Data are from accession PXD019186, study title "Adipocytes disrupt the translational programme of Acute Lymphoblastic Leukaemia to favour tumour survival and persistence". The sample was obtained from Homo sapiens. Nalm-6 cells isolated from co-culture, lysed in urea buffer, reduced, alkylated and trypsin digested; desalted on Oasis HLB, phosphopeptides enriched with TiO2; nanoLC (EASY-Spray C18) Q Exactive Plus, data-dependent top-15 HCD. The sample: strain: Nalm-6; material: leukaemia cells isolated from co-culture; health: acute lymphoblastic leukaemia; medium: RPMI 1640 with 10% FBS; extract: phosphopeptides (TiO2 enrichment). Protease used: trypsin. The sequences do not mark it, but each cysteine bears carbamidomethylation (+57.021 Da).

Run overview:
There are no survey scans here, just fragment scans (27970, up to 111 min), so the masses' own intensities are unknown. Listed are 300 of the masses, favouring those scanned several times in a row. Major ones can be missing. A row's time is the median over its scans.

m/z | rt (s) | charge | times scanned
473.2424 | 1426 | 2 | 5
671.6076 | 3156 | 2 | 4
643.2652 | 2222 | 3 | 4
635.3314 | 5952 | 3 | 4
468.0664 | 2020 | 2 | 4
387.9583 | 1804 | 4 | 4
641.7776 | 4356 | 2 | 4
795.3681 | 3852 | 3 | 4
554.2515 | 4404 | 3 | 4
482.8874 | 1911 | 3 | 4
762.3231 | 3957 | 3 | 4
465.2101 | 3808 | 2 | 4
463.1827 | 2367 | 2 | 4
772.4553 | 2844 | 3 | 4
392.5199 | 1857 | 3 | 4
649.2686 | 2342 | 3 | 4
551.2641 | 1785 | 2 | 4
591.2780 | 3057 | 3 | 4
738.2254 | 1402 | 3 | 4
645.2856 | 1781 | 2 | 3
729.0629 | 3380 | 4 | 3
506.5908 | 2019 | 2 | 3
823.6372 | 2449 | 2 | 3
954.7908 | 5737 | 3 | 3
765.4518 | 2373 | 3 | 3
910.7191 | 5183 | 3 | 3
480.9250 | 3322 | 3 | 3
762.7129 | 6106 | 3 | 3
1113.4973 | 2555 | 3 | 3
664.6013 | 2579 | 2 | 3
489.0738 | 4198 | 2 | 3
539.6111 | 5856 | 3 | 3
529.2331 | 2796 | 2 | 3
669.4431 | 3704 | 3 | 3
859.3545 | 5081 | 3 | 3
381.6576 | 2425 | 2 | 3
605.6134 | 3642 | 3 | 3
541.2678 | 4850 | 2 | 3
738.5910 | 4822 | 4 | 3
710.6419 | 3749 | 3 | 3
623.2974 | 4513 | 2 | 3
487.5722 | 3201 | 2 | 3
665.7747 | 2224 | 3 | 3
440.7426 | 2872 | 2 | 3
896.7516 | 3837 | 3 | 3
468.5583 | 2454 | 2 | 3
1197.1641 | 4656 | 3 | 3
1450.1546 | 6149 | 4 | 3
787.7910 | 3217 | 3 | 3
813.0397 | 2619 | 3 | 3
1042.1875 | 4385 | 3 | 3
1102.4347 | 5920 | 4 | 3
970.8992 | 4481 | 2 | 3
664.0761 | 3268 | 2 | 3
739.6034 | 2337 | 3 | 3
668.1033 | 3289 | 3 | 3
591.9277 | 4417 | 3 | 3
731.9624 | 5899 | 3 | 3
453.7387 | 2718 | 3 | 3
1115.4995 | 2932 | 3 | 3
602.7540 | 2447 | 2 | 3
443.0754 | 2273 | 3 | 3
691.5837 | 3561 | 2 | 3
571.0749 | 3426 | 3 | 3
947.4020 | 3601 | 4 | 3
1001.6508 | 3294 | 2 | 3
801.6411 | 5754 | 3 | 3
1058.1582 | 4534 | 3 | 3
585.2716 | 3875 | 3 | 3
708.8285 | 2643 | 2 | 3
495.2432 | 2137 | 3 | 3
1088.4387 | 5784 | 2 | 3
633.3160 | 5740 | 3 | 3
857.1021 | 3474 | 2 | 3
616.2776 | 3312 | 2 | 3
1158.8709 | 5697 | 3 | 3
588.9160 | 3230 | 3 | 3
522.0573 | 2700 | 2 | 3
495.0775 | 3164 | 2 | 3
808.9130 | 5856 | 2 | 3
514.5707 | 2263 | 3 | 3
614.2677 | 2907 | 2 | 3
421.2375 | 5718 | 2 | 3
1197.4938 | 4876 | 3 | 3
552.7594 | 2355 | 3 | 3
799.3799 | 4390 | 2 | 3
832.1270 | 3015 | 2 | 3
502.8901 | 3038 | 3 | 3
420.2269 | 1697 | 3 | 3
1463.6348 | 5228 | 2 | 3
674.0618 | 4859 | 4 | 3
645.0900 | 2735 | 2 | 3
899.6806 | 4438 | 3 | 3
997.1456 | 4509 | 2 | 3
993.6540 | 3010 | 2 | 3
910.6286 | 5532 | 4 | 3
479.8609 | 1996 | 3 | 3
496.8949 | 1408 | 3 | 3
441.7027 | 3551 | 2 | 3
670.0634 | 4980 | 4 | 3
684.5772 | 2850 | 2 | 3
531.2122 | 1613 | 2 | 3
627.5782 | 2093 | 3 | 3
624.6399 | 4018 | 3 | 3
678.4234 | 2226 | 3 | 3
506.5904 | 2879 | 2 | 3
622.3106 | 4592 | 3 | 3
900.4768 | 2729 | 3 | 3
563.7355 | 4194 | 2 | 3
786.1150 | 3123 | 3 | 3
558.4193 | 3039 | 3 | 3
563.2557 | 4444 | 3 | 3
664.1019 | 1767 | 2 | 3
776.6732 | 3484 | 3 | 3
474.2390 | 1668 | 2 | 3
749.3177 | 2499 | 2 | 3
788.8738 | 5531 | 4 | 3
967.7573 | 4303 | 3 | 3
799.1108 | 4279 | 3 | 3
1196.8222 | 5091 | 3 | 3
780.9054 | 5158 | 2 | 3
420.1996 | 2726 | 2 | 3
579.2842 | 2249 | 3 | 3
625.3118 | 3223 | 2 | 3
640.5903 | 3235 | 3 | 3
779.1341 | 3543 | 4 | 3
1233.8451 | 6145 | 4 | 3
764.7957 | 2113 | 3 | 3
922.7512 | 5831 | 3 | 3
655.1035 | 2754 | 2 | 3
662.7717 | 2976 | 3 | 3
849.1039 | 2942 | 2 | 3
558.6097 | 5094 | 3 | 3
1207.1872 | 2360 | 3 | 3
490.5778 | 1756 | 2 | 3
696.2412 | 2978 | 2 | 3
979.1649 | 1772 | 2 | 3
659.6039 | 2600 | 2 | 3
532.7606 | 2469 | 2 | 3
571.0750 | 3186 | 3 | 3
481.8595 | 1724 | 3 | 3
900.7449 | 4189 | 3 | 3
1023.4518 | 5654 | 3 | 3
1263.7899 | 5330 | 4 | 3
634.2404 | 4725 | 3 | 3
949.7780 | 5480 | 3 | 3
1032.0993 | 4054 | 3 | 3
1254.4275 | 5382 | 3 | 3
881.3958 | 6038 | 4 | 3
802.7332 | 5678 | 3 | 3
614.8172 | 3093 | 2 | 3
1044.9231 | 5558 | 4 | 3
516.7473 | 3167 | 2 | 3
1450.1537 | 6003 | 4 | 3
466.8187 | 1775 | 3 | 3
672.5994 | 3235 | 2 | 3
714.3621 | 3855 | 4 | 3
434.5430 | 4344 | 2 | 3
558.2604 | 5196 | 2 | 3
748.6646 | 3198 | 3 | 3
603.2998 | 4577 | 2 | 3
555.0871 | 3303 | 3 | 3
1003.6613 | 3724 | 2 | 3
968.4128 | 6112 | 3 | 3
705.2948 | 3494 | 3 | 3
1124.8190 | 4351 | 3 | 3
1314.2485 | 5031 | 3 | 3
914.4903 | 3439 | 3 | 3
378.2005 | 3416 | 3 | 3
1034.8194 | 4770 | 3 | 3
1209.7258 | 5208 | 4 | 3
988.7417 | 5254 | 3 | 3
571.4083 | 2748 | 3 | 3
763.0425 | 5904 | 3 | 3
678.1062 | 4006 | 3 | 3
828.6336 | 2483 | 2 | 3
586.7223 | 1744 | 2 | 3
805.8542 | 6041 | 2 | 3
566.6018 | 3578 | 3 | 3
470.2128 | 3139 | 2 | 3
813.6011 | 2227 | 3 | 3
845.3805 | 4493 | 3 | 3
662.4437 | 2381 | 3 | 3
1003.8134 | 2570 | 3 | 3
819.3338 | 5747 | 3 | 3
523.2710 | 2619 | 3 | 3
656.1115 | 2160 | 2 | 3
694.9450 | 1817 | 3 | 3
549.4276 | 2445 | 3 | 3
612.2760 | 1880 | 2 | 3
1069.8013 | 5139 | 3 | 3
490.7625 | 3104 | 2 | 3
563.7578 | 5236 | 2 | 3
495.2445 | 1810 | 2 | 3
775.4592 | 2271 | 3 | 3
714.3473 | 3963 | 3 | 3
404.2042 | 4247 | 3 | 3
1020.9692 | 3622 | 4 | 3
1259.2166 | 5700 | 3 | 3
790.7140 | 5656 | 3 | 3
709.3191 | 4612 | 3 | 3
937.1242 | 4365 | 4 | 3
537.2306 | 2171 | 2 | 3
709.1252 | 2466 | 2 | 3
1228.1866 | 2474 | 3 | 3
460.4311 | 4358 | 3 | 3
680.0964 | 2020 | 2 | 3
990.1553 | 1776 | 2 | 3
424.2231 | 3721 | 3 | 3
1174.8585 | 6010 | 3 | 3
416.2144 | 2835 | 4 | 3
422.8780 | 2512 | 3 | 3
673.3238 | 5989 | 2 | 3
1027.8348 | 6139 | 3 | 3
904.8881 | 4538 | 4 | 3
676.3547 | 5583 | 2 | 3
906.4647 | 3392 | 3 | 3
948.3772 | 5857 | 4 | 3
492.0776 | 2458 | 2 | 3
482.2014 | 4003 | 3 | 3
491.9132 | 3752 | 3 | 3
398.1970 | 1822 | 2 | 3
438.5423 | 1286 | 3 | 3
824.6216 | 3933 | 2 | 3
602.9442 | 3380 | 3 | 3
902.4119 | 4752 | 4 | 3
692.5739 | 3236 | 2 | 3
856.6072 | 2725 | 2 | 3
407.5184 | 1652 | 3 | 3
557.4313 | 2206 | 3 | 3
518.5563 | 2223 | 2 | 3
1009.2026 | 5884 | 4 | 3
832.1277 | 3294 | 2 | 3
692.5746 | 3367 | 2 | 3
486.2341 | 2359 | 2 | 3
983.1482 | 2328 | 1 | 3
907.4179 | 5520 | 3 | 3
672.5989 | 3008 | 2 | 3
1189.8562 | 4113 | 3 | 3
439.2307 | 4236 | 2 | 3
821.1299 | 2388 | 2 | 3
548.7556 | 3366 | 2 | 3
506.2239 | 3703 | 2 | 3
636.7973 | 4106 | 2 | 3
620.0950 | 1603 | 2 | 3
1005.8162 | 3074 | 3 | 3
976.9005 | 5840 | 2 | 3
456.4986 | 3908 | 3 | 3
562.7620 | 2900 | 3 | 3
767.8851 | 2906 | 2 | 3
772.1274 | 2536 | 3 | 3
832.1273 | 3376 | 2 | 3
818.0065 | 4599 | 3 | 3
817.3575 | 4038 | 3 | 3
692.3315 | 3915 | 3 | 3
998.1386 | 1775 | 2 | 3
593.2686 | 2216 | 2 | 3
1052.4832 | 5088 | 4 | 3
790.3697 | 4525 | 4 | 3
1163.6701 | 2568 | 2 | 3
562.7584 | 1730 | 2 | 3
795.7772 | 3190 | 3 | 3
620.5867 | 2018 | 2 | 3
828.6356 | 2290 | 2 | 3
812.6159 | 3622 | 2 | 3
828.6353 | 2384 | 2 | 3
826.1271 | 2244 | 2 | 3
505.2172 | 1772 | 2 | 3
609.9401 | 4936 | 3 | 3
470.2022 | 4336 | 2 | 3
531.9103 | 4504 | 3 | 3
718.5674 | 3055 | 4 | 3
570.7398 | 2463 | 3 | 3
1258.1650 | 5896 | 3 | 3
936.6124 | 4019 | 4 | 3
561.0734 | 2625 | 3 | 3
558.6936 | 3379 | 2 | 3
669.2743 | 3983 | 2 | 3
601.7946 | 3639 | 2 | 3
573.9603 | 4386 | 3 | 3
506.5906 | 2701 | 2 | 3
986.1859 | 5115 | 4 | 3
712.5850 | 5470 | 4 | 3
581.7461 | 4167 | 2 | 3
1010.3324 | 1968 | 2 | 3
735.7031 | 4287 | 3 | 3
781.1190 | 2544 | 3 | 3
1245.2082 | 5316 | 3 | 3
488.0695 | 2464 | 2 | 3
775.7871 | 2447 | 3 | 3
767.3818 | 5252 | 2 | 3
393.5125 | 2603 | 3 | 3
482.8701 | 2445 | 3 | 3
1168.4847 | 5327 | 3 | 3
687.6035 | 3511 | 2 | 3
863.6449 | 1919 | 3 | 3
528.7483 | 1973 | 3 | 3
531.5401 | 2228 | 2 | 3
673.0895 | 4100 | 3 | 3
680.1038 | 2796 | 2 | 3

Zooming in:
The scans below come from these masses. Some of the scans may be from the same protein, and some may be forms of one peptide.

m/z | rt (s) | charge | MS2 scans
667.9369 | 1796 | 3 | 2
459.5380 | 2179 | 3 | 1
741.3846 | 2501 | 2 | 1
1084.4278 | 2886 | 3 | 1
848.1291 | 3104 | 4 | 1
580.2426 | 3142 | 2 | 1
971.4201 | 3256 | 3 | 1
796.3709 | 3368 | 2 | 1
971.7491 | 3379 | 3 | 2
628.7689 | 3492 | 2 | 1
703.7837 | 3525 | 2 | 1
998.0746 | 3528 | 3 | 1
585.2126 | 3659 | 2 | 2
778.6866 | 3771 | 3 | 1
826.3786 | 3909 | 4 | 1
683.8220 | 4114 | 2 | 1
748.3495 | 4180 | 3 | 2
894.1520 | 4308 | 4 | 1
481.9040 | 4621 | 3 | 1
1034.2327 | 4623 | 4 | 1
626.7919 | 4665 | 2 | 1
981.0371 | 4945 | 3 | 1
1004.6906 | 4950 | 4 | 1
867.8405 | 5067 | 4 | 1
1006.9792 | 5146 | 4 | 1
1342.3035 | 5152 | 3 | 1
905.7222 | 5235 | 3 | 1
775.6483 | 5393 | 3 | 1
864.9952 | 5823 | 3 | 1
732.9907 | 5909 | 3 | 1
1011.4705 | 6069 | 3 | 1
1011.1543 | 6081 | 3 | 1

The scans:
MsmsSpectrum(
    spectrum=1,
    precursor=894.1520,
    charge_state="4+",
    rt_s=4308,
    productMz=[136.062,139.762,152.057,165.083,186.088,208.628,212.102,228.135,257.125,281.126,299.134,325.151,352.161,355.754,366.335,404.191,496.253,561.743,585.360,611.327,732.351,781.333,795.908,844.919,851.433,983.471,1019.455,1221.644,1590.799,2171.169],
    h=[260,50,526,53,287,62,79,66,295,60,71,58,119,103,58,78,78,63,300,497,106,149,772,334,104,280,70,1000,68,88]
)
What it could be: {"NAAFGQSGGAGSDSNS[+79.9663]PGNVQPNSAPSVESHPVLEK": "40%", "NAAFGQSGGAGSDS[+79.9663]NSPGNVQPNSAPSVESHPVLEK": "5%", "NAAFGQS[+79.9663]GGAGSDSNSPGNVQPNSAPSVESHPVLEK": "5%", "NAAFGQSGGAGS[+79.9663]DSNSPGNVQPNSAPSVESHPVLEK": "5%"}
Ions assigned under the best match:
  585.360 y5
  1221.644 y11
  611.327 y11^2
  1590.799 y15
  795.908 y15^2
  186.088 b2
  257.125 b3
  404.191 b4
  851.433 y16-NH3^2
  212.102 internal PN
  228.135 internal VQ
  281.126 internal PNS-H2O
  299.134 internal PNS
  496.253 internal PGNVQ

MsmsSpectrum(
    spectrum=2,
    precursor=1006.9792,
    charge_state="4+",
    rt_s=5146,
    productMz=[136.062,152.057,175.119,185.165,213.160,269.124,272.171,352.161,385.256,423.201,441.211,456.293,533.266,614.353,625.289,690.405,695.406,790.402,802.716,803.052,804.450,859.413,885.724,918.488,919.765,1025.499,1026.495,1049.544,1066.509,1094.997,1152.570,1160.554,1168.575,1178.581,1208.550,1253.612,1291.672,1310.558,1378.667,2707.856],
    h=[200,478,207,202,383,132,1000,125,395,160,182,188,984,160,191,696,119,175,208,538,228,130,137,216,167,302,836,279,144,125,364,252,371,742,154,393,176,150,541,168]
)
What it could be: {"IVVGSSVAPGNTAPS[+79.9663]PSSPTSPTSDATTSLEMNNPHAIPR": "20%", "IVVGSS[+79.9663]VAPGNTAPSPSSPTSPTSDATTSLEMNNPHAIPR": "15%", "IVVGSSVAPGNTAPSPSS[+79.9663]PTSPTSDATTSLEMNNPHAIPR": "15%", "IVVGS[+79.9663]SVAPGNTAPSPSSPTSPTSDATTSLEMNNPHAIPR": "15%"}
Ions assigned under the best match:
  175.119 y1
  272.171 y2
  385.256 y3
  456.293 y4
  690.405 y6
  804.450 y7
  918.488 y8
  1178.581 y10
  1291.672 y11
  1026.495 y19^2
  213.160 b2
  1160.554 y10-H2O
  695.406 b8-H2O
  185.165 a2
  269.124 internal PGN
  441.211 internal PGNTA

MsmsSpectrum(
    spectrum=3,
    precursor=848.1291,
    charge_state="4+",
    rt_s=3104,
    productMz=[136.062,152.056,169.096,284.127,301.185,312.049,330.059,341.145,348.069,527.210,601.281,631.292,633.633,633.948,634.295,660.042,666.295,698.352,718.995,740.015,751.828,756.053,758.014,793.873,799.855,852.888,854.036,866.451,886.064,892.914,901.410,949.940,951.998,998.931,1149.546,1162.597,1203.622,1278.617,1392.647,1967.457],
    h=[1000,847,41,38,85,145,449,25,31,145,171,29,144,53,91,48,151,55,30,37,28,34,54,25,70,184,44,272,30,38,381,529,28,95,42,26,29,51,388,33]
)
What it could be: not identified

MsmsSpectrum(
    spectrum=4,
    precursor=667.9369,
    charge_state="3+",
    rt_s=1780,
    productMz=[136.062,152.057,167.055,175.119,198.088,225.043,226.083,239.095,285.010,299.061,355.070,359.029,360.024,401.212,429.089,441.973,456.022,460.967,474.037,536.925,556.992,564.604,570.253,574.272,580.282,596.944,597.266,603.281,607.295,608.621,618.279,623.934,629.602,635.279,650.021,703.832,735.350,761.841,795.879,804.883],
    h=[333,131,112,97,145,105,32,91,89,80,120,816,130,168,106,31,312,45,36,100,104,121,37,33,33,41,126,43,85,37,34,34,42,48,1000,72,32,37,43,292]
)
What it could be: {"NT[+79.9663]PSQHSHSIQHS[+79.9663]PER": "85%"}
Ions assigned:
  175.119 y1
  401.212 y3
  761.841 y12^2
  607.295 y5-H3PO4
  735.350 y6-H3PO4
  580.282 y10-H3PO4^2
  804.883 y14-H3PO4^2
  198.088 b2-H3PO4
  635.279 precursor-H3PO4^3

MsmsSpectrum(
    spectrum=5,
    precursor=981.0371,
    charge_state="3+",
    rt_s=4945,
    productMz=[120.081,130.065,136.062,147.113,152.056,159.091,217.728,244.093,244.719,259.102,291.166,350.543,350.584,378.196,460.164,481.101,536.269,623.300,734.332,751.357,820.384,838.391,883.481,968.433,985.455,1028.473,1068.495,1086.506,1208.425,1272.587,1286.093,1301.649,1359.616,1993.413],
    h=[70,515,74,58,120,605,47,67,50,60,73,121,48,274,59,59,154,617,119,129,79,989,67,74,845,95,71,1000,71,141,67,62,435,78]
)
What it could be: {"GNSS[+79.9663]DHEGCWNEESWTFSQSGTSGSK": "65%", "GNS[+79.9663]SDHEGCWNEESWTFSQSGTSGSK": "25%"}
Ions assigned under the best match:
  147.113 y1
  291.166 y3
  378.196 y4
  536.269 y6
  623.300 y7
  751.357 y8
  838.391 y9
  985.455 y10
  1086.506 y11
  1272.587 y12
  1359.616 y13
  259.102 b3
  734.332 y8-NH3
  820.384 y9-H2O
  968.433 y10-NH3
  1068.495 y11-H2O
  244.093 internal NE
  460.164 internal NEES
  120.081 F immonium
  159.091 W immonium

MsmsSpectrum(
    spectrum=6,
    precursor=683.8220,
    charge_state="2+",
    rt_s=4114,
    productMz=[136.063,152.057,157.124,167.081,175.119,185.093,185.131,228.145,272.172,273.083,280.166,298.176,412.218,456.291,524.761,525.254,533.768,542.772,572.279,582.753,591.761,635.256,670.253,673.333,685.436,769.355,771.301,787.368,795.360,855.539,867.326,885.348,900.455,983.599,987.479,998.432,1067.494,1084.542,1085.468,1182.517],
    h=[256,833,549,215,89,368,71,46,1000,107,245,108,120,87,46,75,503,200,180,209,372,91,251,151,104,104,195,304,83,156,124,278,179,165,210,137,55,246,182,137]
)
What it could be: {"ALPSLNTGSSS[+79.9663]PR": "85%", "ALPSLNTGSS[+79.9663]SPR": "5%", "ALPSLNTGS[+79.9663]SSPR": "5%"}
Ions assigned under the best match:
  175.119 y1
  272.172 y2
  670.253 y6
  771.301 y7
  885.348 y8
  998.432 y9
  1085.468 y10
  1182.517 y11
  591.761 y11^2
  185.131 b2
  572.279 y6-H3PO4
  673.333 y7-H3PO4
  787.368 y8-H3PO4
  900.455 y9-H3PO4
  987.479 y10-H3PO4
  1084.542 y11-H3PO4
  542.772 y11-H3PO4^2
  582.753 y11-H2O^2
  167.081 internal PS-H2O
  185.093 internal PS
  280.166 internal LPS-H2O
  298.176 internal LPS
  412.218 internal PSLN

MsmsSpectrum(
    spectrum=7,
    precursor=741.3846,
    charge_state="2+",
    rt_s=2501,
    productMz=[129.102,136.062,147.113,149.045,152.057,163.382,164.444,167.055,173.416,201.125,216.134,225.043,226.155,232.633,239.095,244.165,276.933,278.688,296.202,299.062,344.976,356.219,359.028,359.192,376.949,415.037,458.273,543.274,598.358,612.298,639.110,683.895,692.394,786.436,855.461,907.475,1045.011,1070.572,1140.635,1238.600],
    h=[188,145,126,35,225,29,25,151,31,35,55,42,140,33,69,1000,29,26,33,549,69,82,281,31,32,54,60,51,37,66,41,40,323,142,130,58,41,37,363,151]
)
What it could be: {"ISLSKS[+79.9663]PTKTDPK": "95%"}
Ions assigned:
  147.113 y1
  244.165 y2
  359.192 y3
  786.436 y7
  201.125 b2
  1238.600 b11
  129.102 y1-H2O
  226.155 y2-H2O
  855.461 y8-H3PO4
  598.358 b6-H3PO4
  1140.635 b11-H3PO4
  692.394 precursor-H3PO4^2
  216.134 internal SK
  543.274 internal PTKTD

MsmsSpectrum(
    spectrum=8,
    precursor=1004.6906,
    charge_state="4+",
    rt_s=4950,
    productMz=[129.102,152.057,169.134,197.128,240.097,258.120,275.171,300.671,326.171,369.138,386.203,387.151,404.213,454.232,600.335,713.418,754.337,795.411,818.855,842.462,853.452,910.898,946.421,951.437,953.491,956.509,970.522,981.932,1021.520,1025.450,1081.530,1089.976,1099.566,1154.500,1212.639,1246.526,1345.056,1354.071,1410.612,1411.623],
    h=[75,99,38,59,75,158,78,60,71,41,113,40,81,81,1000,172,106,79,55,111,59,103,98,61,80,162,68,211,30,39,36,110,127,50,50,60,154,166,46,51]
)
What it could be: {"LKNGFPHPEPDCNPSEAAS[+79.9663]EESNSEIEQEIPVEQK": "15%", "LKNGFPHPEPDCNPS[+79.9663]EAASEESNSEIEQEIPVEQK": "15%", "LKNGFPHPEPDCNPSEAASEES[+79.9663]NSEIEQEIPVEQK": "15%", "LKNGFPHPEPDCNPSEAASEESNS[+79.9663]EIEQEIPVEQK": "15%"}
Ions assigned under the best match:
  275.171 y2
  404.213 y3
  600.335 y5
  300.671 y5^2
  713.418 y6
  842.462 y7
  970.522 y8
  1099.566 y9
  1212.639 y10
  129.102 y1-H2O
  386.203 y3-H2O
  953.491 y8-NH3
  1089.976 y19-H2O^2
  1154.500 y20-H2O^2
  1246.526 y22-H2O^2
  169.134 internal PV-CO
  197.128 internal PV
  326.171 internal PVE
  369.138 internal EQE-H2O
  387.151 internal EQE
  454.232 internal PVEQ

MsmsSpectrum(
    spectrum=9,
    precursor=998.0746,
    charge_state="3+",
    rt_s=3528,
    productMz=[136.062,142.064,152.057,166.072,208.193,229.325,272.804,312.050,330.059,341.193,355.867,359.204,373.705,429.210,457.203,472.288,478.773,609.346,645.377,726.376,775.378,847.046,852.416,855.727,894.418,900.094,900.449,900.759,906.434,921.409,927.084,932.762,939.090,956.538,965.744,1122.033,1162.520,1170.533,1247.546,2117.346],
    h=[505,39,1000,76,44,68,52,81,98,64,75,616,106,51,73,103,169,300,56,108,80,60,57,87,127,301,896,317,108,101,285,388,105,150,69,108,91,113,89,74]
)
What it could be: {"S[+79.9663]GSGSVGNGSSRYS[+79.9663]PSQNS[+79.9663]PIHHIPSR": "20%", "SGS[+79.9663]GSVGNGSSRYS[+79.9663]PSQNS[+79.9663]PIHHIPSR": "15%", "SGSGS[+79.9663]VGNGSSRYS[+79.9663]PSQNS[+79.9663]PIHHIPSR": "10%"}
Ions assigned under the best match:
  359.204 y3
  472.288 y4
  609.346 y5
  373.705 y6^2
  956.538 y8
  478.773 y8^2
  775.378 y13^2
  341.193 y3-H2O
  726.376 y13-H3PO4^2
  1170.533 y21-H3PO4^2
  457.203 b6-H3PO4

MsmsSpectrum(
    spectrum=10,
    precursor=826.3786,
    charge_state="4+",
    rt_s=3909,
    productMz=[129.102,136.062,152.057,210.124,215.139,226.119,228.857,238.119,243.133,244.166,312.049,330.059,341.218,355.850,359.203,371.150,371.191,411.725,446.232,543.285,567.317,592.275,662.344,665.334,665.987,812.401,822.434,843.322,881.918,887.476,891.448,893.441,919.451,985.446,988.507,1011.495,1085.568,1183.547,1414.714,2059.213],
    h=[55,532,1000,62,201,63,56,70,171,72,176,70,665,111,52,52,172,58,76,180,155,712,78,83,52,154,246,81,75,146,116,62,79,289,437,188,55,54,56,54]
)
What it could be: {"LEQPEEDKYS[+79.9663]KPTAPAPSAPPS[+79.9663]PSAPEPPK": "40%", "LEQPEEDKYSKPT[+79.9663]APAPSAPPS[+79.9663]PSAPEPPK": "35%", "LEQPEEDKYSKPTAPAPS[+79.9663]APPS[+79.9663]PSAPEPPK": "15%"}
Ions assigned under the best match:
  244.166 y2
  341.218 y3
  567.317 y5
  822.434 y8
  411.725 y8^2
  1183.547 y11
  592.275 y11^2
  243.133 b2
  371.191 b3
  129.102 y1-H2O
  891.448 y9-H3PO4
  446.232 y9-H3PO4^2
  988.507 y10-H3PO4
  1085.568 y11-H3PO4
  543.285 y11-H3PO4^2
  1011.495 b19-H3PO4^2
  215.139 a2
  226.119 internal QP

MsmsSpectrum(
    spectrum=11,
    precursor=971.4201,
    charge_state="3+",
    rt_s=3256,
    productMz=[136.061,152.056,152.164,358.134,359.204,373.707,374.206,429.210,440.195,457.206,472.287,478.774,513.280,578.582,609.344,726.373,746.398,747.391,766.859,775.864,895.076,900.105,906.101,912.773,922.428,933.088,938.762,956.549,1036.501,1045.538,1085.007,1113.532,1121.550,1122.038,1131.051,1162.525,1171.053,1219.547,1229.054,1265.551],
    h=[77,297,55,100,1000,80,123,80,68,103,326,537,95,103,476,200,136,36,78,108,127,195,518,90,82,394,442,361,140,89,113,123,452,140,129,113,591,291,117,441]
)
What it could be: {"SGSGSVGNGSSRYS[+79.9663]PSQNS[+79.9663]PIHHIPSR": "40%", "SGSGSVGNGS[+79.9663]SRYSPSQNS[+79.9663]PIHHIPSR": "10%", "SGSGSVGNGSS[+79.9663]RYSPSQNS[+79.9663]PIHHIPSR": "10%"}
Ions assigned under the best match:
  359.204 y3
  472.287 y4
  609.344 y5
  746.398 y6
  373.707 y6^2
  956.549 y8
  478.774 y8^2
  513.280 y9-H3PO4^2
  726.373 y13-H3PO4^2
  766.859 y13-NH3^2
  1085.007 y19-H3PO4^2
  358.134 b5-H2O
  457.206 b6-H2O
  1265.551 b14-H3PO4
  938.762 precursor-H3PO4^3

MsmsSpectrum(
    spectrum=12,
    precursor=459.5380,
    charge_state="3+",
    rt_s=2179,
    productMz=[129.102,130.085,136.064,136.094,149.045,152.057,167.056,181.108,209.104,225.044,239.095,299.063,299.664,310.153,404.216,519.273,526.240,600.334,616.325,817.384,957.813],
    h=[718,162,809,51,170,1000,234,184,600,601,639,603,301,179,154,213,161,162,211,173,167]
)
What it could be: {"AHTFS[+79.9663]HPPSSTK": "85%"}
Ions assigned:
  519.273 y5
  616.325 y6
  209.104 b2
  310.153 b3
  129.102 y1-H2O
  130.085 y1-NH3
  404.216 y4-H2O
  299.664 y6-H2O^2
  526.240 b5-H3PO4
  181.108 a2

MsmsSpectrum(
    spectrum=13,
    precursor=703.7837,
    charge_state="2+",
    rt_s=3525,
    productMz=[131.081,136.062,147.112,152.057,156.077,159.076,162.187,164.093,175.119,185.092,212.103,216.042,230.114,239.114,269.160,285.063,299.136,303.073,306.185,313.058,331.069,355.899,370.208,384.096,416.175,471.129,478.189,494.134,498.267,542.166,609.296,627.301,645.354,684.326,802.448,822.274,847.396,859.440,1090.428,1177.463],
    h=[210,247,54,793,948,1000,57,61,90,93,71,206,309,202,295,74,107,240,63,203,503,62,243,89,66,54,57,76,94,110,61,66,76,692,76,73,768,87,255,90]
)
What it could be: {"TGASY[+79.9663]YGEQTLH": "98%"}
Ions assigned:
  156.077 y1
  269.160 y2
  370.208 y3
  498.267 y4
  627.301 y5
  684.326 y6
  847.396 y7
  1090.428 y8
  1177.463 y9
  159.076 b2
  230.114 b3
  609.296 y5-H2O
  212.103 b3-H2O
  299.136 b4-H2O
  542.166 b5-H2O
  131.081 a2
  303.073 internal SY[+79.9663]-CO
  313.058 internal SY[+79.9663]-H2O
  331.069 internal SY[+79.9663]
  416.175 internal GEQT
  494.134 internal SY[+79.9663]Y
  216.042 Y(ph) immonium

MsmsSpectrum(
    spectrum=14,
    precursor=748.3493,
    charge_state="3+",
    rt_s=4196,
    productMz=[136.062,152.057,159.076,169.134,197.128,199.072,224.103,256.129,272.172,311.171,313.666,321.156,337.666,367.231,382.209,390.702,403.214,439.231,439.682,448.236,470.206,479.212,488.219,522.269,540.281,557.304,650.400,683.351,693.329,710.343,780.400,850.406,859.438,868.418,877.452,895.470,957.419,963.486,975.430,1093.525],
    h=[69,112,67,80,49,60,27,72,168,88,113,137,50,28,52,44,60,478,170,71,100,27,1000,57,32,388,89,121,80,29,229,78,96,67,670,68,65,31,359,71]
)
What it could be: {"SAPVNAGPSSLASEPPGS[+79.9663]PSTPR": "98%"}
Ions assigned:
  272.172 y2
  557.304 y5
  975.430 y9
  488.219 y9^2
  159.076 b2
  256.129 b3
  540.281 b6
  868.418 b10
  313.666 y6-H3PO4^2
  683.351 y7-H3PO4
  780.400 y8-H3PO4
  390.702 y8-H3PO4^2
  877.452 y9-H3PO4
  957.419 y9-H2O
  439.231 y9-H3PO4^2
  479.212 y9-H2O^2
  1093.525 y11-H3PO4
  522.269 b6-H2O
  850.406 b10-H2O
  963.486 b11-H2O
  169.134 internal PV-CO
  197.128 internal PV
  311.171 internal PVN
  382.209 internal APVN

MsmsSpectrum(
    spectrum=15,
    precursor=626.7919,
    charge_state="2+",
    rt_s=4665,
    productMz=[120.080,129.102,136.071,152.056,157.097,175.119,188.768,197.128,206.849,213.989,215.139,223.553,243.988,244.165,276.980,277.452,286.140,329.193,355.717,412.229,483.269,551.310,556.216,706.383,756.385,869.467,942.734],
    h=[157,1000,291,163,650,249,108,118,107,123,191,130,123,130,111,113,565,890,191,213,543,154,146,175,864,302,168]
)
What it could be: {"GVEICIAT[+79.9663]PGR": "99%"}
Ions assigned:
  175.119 y1
  329.193 y3
  157.097 b2
  286.140 b3
  412.229 y4-H3PO4
  483.269 y5-H3PO4
  756.385 y7-H3PO4
  869.467 y8-H3PO4
  129.102 a2

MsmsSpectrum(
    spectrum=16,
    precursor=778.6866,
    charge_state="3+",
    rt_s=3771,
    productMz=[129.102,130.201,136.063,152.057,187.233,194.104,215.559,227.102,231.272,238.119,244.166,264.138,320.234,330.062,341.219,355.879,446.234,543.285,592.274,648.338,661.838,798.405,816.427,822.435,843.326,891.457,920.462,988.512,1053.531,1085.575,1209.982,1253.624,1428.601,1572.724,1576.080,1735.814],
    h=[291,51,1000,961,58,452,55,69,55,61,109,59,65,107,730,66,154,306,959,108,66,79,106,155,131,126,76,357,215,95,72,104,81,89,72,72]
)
What it could be: {"YSKPTAPAPS[+79.9663]APPS[+79.9663]PSAPEPPK": "85%"}
Ions assigned:
  244.166 y2
  341.219 y3
  822.435 y8
  592.274 y11^2
  648.338 b6
  816.427 b8
  129.102 y1-H2O
  891.457 y9-H3PO4
  446.234 y9-H3PO4^2
  988.512 y10-H3PO4
  543.285 y11-H3PO4^2
  1053.531 b11-H3PO4
  227.102 internal PE

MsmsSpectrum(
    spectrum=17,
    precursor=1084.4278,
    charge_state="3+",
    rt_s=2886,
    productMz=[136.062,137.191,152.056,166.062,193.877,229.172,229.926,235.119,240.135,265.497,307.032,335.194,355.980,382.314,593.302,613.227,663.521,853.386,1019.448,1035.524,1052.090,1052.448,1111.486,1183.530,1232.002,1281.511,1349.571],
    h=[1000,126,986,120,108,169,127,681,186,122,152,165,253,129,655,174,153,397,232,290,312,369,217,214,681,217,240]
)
What it could be: {"GSLTPHPAACDKDGQT[+79.9663]DS[+79.9663]AAEESSSQETSK": "30%", "GSLT[+79.9663]PHPAACDKDGQTDS[+79.9663]AAEESSSQETSK": "10%"}
Ions assigned under the best match:
  335.194 y3
  853.386 y8
  1111.486 y10
  593.302 b6
  240.135 b3-H2O
  1281.511 b25-H3PO4^2

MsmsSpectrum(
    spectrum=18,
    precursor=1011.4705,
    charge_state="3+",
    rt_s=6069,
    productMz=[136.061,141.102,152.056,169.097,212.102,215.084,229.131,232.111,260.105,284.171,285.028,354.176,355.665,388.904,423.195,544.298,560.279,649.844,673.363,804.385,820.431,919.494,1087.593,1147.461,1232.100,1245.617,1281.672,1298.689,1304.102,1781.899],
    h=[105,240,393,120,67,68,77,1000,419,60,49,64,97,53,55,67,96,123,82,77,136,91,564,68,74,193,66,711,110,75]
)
What it could be: {"CVPAPGAGASGGTS[+79.9663]PSATQPNPAVFIFEHK": "50%", "CVPAPGAGASGGTSPS[+79.9663]ATQPNPAVFIFEHK": "15%", "CVPAPGAGAS[+79.9663]GGTSPSATQPNPAVFIFEHK": "10%", "CVPAPGAGASGGT[+79.9663]SPSATQPNPAVFIFEHK": "5%"}
Ions assigned under the best match:
  284.171 y2
  560.279 y4
  673.363 y5
  820.431 y6
  919.494 y7
  1087.593 y9
  544.298 y9^2
  1298.689 y11
  649.844 y11^2
  260.105 b2
  232.111 a2
  141.102 internal PA-CO
  169.097 internal PA
  212.102 internal PN
  354.176 internal PGAGA

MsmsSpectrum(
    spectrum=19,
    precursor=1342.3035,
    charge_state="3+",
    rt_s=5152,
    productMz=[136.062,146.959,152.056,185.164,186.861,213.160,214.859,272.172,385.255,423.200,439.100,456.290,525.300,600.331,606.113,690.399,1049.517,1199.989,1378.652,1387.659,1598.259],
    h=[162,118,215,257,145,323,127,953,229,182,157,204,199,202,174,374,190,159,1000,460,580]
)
What it could be: {"IVVGSSVAPGNTAPSPSSPTS[+79.9663]PTSDATTSLEMNNPHAIPR": "15%", "IVVGSSVAPGNTAPSPSS[+79.9663]PTSPTSDATTSLEMNNPHAIPR": "10%", "IVVGSSVAPGNTAPS[+79.9663]PSSPTSPTSDATTSLEMNNPHAIPR": "10%"}
Ions assigned under the best match:
  272.172 y2
  385.255 y3
  690.399 y6
  1049.517 y9
  213.160 b2
  456.290 b5
  1387.659 y27-H3PO4^2
  525.300 b6-H2O
  185.164 a2

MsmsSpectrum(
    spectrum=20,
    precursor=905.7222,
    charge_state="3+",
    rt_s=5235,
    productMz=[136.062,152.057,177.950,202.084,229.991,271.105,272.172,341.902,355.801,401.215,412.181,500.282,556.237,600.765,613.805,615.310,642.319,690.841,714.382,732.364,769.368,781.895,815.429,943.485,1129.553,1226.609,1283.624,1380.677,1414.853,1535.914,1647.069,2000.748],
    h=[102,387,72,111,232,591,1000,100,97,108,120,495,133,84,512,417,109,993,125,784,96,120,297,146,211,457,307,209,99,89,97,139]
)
What it could be: {"SNS[+79.9663]IDGSNVTVT[+79.9663]PGPGEQTVDVEPR": "55%", "S[+79.9663]NSIDGSNVTVT[+79.9663]PGPGEQTVDVEPR": "20%", "SNSIDGS[+79.9663]NVTVT[+79.9663]PGPGEQTVDVEPR": "15%", "SNSIDGSNVT[+79.9663]VT[+79.9663]PGPGEQTVDVEPR": "5%"}
Ions assigned under the best match:
  272.172 y2
  401.215 y3
  500.282 y4
  615.310 y5
  714.382 y6
  815.429 y7
  943.485 y8
  1129.553 y10
  1226.609 y11
  613.805 y11^2
  1283.624 y12
  642.319 y12^2
  1380.677 y13
  690.841 y13^2
  202.084 b2
  732.364 y14-H3PO4^2
  781.895 y15-H3PO4^2
  271.105 b3-H3PO4
  556.237 b6-H3PO4
  412.181 internal PGEQ

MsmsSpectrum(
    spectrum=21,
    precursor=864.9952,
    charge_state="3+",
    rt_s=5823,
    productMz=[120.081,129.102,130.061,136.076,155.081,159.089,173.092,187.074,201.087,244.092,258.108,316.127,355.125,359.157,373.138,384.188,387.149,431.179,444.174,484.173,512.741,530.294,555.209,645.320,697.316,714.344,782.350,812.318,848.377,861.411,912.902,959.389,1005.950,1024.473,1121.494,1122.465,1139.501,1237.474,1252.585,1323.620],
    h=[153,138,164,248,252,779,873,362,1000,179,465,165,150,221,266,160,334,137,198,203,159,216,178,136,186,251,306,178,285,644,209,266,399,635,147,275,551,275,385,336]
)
What it could be: {"AEGEWEDQEALDYFS[+79.9663]DKES[+79.9663]GK": "85%"}
Ions assigned:
  201.087 b2
  258.108 b3
  387.149 b4
  129.102 y1-H2O
  530.294 y5-H3PO4
  645.320 y6-H3PO4
  812.318 y7-H3PO4
  959.389 y8-H3PO4
  1122.465 y9-H3PO4
  1237.474 y10-H3PO4
  555.209 b5-H2O
  173.092 a2
  359.157 a4
  244.092 internal DQ
  316.127 internal EW
  355.125 internal EDQ-H2O
  373.138 internal EDQ
  444.174 internal DQEA
  120.081 F immonium
  136.076 Y immonium
  159.089 W immonium

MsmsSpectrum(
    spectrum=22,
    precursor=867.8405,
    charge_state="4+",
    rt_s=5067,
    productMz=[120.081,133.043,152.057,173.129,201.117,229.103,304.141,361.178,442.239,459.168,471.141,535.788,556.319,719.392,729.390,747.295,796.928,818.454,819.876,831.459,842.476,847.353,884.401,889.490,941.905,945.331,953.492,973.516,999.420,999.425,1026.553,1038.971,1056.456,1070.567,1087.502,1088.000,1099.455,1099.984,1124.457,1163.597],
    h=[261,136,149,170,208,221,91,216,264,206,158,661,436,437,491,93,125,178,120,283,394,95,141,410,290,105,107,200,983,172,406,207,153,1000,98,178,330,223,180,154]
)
What it could be: {"S[+79.9663]PHS[+79.9663]PS[+79.9663]PIAT[+79.9663]PPSQSSSCSDAPMLSTVHSAK": "85%"}
Ions assigned:
  442.239 y4
  729.390 y7
  842.476 y8
  973.516 y9
  1070.567 y10
  535.788 y10^2
  1038.971 y20^2
  1087.502 y21^2
  304.141 b3-H3PO4
  471.141 b4-H3PO4
  945.331 b8-H3PO4
  133.043 C(cam) immonium
  1088.000 y21^2 isotope

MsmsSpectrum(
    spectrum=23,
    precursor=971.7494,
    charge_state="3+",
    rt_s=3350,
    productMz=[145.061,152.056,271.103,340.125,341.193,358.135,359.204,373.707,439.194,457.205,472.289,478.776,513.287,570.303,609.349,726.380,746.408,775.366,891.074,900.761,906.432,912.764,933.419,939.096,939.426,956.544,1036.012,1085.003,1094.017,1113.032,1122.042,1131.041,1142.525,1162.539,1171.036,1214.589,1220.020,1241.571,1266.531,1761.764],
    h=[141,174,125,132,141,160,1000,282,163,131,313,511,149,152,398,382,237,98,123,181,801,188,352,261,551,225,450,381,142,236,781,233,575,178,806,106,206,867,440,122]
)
What it could be: {"SGSGS[+79.9663]VGN[+0.9840]GSSRYSPSQNS[+79.9663]PIHHIPSR": "90%"}
Ions assigned:
  359.204 y3
  472.289 y4
  609.349 y5
  746.408 y6
  373.707 y6^2
  956.544 y8
  478.776 y8^2
  775.366 y13^2
  1094.017 y19^2
  145.061 b2
  341.193 y3-H2O
  513.287 y9-H3PO4^2
  570.303 y10-H3PO4^2
  726.380 y13-H3PO4^2
  1085.003 y19-H2O^2
  1142.525 y20-H2O^2
  1131.041 y21-H3PO4^2
  1171.036 y21-H2O^2
  271.103 b4-H2O
  358.135 b5-H3PO4
  457.205 b6-H3PO4
  1266.531 b14-H3PO4
  939.096 precursor-H3PO4^3
  939.426 precursor-H3PO4^3 isotope

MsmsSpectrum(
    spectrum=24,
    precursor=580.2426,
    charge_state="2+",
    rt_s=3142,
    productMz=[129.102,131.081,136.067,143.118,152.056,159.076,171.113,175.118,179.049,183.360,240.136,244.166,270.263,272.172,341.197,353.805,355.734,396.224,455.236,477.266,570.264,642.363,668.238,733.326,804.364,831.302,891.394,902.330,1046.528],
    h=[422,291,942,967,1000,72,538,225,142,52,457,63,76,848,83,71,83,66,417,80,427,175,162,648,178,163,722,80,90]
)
What it could be: {"GLSAYDNS[+79.9663]PR": "99%"}
Ions assigned:
  175.118 y1
  272.172 y2
  668.238 y5
  831.302 y6
  902.330 y7
  171.113 b2
  341.197 y3-H3PO4
  455.236 y4-H3PO4
  570.264 y5-H3PO4
  733.326 y6-H3PO4
  804.364 y7-H3PO4
  891.394 y8-H3PO4
  240.136 b3-H2O
  143.118 a2
  131.081 internal SA-CO
  159.076 internal SA

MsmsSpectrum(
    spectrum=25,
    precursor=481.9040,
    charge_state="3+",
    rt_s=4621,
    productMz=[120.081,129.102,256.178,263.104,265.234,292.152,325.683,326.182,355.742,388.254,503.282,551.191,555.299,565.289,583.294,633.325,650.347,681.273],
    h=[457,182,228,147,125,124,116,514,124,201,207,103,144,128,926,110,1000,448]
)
What it could be: {"RVSS[+79.9663]NGIFDLQK": "45%", "RVS[+79.9663]SNGIFDLQK": "45%"}
Ions assigned under the best match:
  388.254 y3
  503.282 y4
  650.347 y5
  325.683 y5^2
  256.178 b2
  681.273 b6
  129.102 y1-H2O
  633.325 y5-NH3
  120.081 b2-NH3^2
  326.182 b3-NH3
  583.294 b6-H3PO4
  292.152 b6-H3PO4^2
  263.104 internal FD

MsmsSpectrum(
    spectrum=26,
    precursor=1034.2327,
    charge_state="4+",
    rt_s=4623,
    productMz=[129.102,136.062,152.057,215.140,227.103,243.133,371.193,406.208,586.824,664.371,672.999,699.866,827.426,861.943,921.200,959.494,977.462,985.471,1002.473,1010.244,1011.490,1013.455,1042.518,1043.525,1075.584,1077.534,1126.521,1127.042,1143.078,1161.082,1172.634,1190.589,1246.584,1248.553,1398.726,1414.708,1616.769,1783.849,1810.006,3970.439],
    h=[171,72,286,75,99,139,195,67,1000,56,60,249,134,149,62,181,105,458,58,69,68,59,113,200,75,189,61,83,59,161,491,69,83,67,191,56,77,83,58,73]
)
What it could be: {"LEQPEEDKYSKPTAPAPS[+79.9663]APPS[+79.9663]PSAPEPPKADLFEQK": "75%", "LEQPEEDKYS[+79.9663]KPTAPAPSAPPS[+79.9663]PSAPEPPKADLFEQK": "5%"}
Ions assigned under the best match:
  664.371 y5
  1075.584 y9
  1172.634 y10
  586.824 y10^2
  1398.726 y12
  699.866 y12^2
  827.426 y15^2
  243.133 b2
  371.193 b3
  1616.769 b14
  129.102 y1-H2O
  861.943 y16-H3PO4^2
  1126.521 y21-H3PO4^2
  1011.490 b19-H3PO4^2
  215.140 a2
  227.103 internal PE

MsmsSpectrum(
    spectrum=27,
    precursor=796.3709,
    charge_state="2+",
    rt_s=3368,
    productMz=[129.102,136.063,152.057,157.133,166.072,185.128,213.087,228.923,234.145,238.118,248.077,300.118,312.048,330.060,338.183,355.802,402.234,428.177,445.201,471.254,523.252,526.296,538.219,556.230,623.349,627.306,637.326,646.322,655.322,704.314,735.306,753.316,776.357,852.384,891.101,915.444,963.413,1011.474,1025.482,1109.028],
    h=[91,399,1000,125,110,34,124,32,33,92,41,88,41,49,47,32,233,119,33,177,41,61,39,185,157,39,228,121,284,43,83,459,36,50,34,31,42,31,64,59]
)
What it could be: {"ALPDSQQVPSS[+79.9663]PASK": "90%"}
Ions assigned:
  234.145 y2
  402.234 y4
  753.316 y7
  852.384 y8
  704.314 y13^2
  185.128 b2
  129.102 y1-H2O
  471.254 y5-H3PO4
  735.306 y7-H2O
  963.413 y9-NH3
  655.322 y13-H3PO4^2
  157.133 a2
  300.118 internal PDS
  428.177 internal PDSQ

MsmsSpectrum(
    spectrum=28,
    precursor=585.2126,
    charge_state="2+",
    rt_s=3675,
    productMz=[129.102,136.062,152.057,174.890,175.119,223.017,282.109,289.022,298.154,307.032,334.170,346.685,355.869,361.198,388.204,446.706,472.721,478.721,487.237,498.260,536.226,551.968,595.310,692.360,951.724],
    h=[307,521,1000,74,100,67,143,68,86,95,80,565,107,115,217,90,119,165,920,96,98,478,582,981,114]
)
What it could be: {"S[+79.9663]ET[+79.9663]PPHWR": "99%"}
Ions assigned:
  175.119 y1
  361.198 y2
  498.260 y3
  595.310 y4
  298.154 y4^2
  692.360 y5
  346.685 y5^2
  388.204 y6-H3PO4^2
  536.226 precursor-H3PO4^2

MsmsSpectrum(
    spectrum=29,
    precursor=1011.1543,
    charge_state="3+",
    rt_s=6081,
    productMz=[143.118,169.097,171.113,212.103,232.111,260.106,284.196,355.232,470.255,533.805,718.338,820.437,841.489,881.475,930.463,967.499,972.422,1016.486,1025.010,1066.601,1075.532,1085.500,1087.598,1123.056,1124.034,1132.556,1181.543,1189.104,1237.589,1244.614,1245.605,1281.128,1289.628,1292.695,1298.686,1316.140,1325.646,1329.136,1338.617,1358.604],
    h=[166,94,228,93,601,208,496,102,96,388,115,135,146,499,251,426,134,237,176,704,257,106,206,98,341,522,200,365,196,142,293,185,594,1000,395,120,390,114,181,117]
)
What it could be: {"GLLASDLNTDGDMRVT[+79.9663]PEPGAGPTQGLLR": "90%"}
Ions assigned:
  841.489 y8
  1066.601 y11
  533.805 y11^2
  1292.695 y13
  930.463 y17^2
  1016.486 y19^2
  1181.543 y22^2
  171.113 b2
  284.196 b3
  355.232 b4
  881.475 y17-H3PO4^2
  967.499 y19-H3PO4^2
  1025.010 y20-H3PO4^2
  1132.556 y22-H3PO4^2
  1189.104 y23-H3PO4^2
  1325.646 y26-H3PO4^2
  1124.034 b23-H3PO4^2
  143.118 a2

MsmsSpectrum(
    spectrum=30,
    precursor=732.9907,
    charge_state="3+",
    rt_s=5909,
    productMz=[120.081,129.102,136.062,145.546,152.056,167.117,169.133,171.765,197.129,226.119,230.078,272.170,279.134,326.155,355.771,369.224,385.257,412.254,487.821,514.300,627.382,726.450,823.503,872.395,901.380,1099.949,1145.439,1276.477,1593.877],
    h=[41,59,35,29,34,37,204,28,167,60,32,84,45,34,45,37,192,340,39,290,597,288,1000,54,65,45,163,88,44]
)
What it could be: {"DKPASS[+79.9663]MSDDEMPVLEIPR": "30%", "DKPAS[+79.9663]SMSDDEMPVLEIPR": "30%", "DKPASSMS[+79.9663]DDEMPVLEIPR": "30%"}
Ions assigned under the best match:
  272.170 y2
  385.257 y3
  514.300 y4
  627.382 y5
  726.450 y6
  823.503 y7
  412.254 y7^2
  226.119 b2-H2O
  901.380 b9-H3PO4
  1145.439 b11-H3PO4
  1276.477 b12-H3PO4
  169.133 internal PV-CO
  197.129 internal PV

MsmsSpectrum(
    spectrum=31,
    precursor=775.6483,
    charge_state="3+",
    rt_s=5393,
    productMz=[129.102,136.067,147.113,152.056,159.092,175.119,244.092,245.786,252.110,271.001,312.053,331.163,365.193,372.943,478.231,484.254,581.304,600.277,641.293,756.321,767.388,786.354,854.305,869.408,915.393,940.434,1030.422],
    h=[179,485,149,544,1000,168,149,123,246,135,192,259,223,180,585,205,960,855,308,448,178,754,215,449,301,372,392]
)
What it could be: {"GRAEGEWEDQEALDYFS[+79.9663]DK": "99%"}
Ions assigned:
  147.113 y1
  854.305 y6
  600.277 b6
  786.354 b7
  915.393 b8
  1030.422 b9
  129.102 y1-H2O
  331.163 y3-H3PO4
  478.231 y4-H3PO4
  641.293 y5-H3PO4
  756.321 y6-H3PO4
  869.408 y7-H3PO4
  940.434 y8-H3PO4
  244.092 internal DQ
  159.092 W immonium

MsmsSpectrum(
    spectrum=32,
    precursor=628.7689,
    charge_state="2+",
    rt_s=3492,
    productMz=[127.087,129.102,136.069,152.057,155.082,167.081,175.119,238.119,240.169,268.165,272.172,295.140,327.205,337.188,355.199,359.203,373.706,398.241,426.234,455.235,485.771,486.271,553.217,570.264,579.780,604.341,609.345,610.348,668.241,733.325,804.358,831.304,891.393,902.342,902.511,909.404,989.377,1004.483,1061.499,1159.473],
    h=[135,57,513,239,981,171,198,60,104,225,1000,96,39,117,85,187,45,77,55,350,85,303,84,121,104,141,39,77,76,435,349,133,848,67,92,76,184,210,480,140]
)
Against scan 24, this peptide measures about 97.05 Da heavier. Recurring here: scan 24's y1, y2, y5, y6 and y7. Moved by the same mass: scan 24's b2 to 268.165 (b3 here).
What it could be: {"PGLSAYDNS[+79.9663]PR": "99%"}
Ions assigned:
  175.119 y1
  272.172 y2
  553.217 y4
  668.241 y5
  831.304 y6
  902.342 y7
  989.377 y8
  1159.473 y10
  155.082 b2
  268.165 b3
  355.199 b4
  426.234 b5
  455.235 y4-H3PO4
  570.264 y5-H3PO4
  733.325 y6-H3PO4
  804.358 y7-H3PO4
  891.393 y8-H3PO4
  1004.483 y9-H3PO4
  1061.499 y10-H3PO4
  337.188 b4-H2O
  127.087 a2
  240.169 a3
  327.205 a4
  398.241 a5
  579.780 precursor-H3PO4^2

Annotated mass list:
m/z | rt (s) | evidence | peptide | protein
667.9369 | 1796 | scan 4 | NT[+79.9663]PSQHSHSIQHS[+79.9663]PER | BCLAF1
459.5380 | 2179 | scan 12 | AHTFS[+79.9663]HPPSSTK | TBC1D4
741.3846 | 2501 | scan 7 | ISLSKS[+79.9663]PTKTDPK | ZNF326
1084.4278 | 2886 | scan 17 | GSLTPHPAACDKDGQT[+79.9663]DS[+79.9663]AAEESSSQETSK (only a guess) | BRPF1, if the peptide is right
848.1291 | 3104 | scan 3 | unknown | -
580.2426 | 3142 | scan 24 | GLSAYDNS[+79.9663]PR | BCLAF1
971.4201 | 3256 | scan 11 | SGSGSVGNGSSRYS[+79.9663]PSQNS[+79.9663]PIHHIPSR (only a guess) | BCLAF1, if the peptide is right
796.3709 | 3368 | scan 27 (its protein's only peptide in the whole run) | ALPDSQQVPSS[+79.9663]PASK | RGS12 (rests on one peptide)
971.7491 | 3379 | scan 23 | SGSGS[+79.9663]VGN[+0.9840]GSSRYSPSQNS[+79.9663]PIHHIPSR | BCLAF1
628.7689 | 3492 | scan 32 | PGLSAYDNS[+79.9663]PR | BCLAF1
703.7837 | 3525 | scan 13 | TGASY[+79.9663]YGEQTLH | EIF2A
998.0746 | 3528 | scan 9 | S[+79.9663]GSGSVGNGSSRYS[+79.9663]PSQNS[+79.9663]PIHHIPSR (only a guess) | BCLAF1, if the peptide is right
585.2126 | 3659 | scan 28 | S[+79.9663]ET[+79.9663]PPHWR | PPIG
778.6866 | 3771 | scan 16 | YSKPTAPAPS[+79.9663]APPS[+79.9663]PSAPEPPK | MLLT6
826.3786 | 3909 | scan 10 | LEQPEEDKYS[+79.9663]KPTAPAPSAPPS[+79.9663]PSAPEPPK (site uncertain) | MLLT6
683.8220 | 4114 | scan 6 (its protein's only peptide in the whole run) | ALPSLNTGSSS[+79.9663]PR (site uncertain) | TRAFD1 (rests on one peptide)
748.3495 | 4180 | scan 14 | SAPVNAGPSSLASEPPGS[+79.9663]PSTPR | TONSL
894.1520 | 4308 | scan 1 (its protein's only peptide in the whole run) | NAAFGQSGGAGSDSNS[+79.9663]PGNVQPNSAPSVESHPVLEK (only a guess) | YTHDF1, if the peptide is right (rests on one peptide)
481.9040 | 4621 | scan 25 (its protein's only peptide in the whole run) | RVSS[+79.9663]NGIFDLQK (site uncertain) | MCTP2 (rests on one peptide)
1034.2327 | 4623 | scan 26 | LEQPEEDKYSKPTAPAPS[+79.9663]APPS[+79.9663]PSAPEPPKADLFEQK (site uncertain) | MLLT6
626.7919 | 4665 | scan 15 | GVEICIAT[+79.9663]PGR | DDX17 (or a close relative)
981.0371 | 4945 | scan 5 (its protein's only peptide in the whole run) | GNSS[+79.9663]DHEGCWNEESWTFSQSGTSGSK (site uncertain) | BBX (rests on one peptide)
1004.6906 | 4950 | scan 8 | LKNGFPHPEPDCNPSEAAS[+79.9663]EESNSEIEQEIPVEQK (only a guess) | DDX21, if the peptide is right
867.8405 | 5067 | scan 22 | S[+79.9663]PHS[+79.9663]PS[+79.9663]PIAT[+79.9663]PPSQSSSCSDAPMLSTVHSAK | BCLAF1
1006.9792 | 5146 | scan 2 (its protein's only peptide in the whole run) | IVVGSSVAPGNTAPS[+79.9663]PSSPTSPTSDATTSLEMNNPHAIPR (only a guess) | NUMB, if the peptide is right (rests on one peptide)
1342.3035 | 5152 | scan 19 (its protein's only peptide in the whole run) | IVVGSSVAPGNTAPSPSSPTS[+79.9663]PTSDATTSLEMNNPHAIPR (only a guess) | NUMB, if the peptide is right (rests on one peptide)
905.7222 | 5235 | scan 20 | SNS[+79.9663]IDGSNVTVT[+79.9663]PGPGEQTVDVEPR (site uncertain) | TRERF1
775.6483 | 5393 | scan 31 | GRAEGEWEDQEALDYFS[+79.9663]DK | BCLAF1
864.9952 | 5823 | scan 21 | AEGEWEDQEALDYFS[+79.9663]DKES[+79.9663]GK | BCLAF1
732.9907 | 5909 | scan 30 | DKPASS[+79.9663]MSDDEMPVLEIPR (site uncertain) | TRERF1
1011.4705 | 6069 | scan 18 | CVPAPGAGASGGTS[+79.9663]PSATQPNPAVFIFEHK (only a guess) | TBC1D4, if the peptide is right
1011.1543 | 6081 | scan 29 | GLLASDLNTDGDMRVT[+79.9663]PEPGAGPTQGLLR | GATAD2A

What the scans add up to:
- Scans 4, 21, 22, 23, 24, 31 and 32: 7 peptides of Bcl-2-associated transcription factor 1 (BCLAF1, Q9NYF8). These scans cover residues 214-298 and 369-391 of its 920 residues. Scans 9 and 11 may belong here too.
- Scans 10, 16 and 26: 3 peptides of Protein AF-17 (MLLT6, P55198). These scans cover residues 361-397 of its 1093 residues.
- Scans 20 and 30: 2 peptides of Transcriptional-regulating factor 1 (TRERF1, Q96PN7). These scans cover residues 614-632 and 756-780 of its 1200 residues.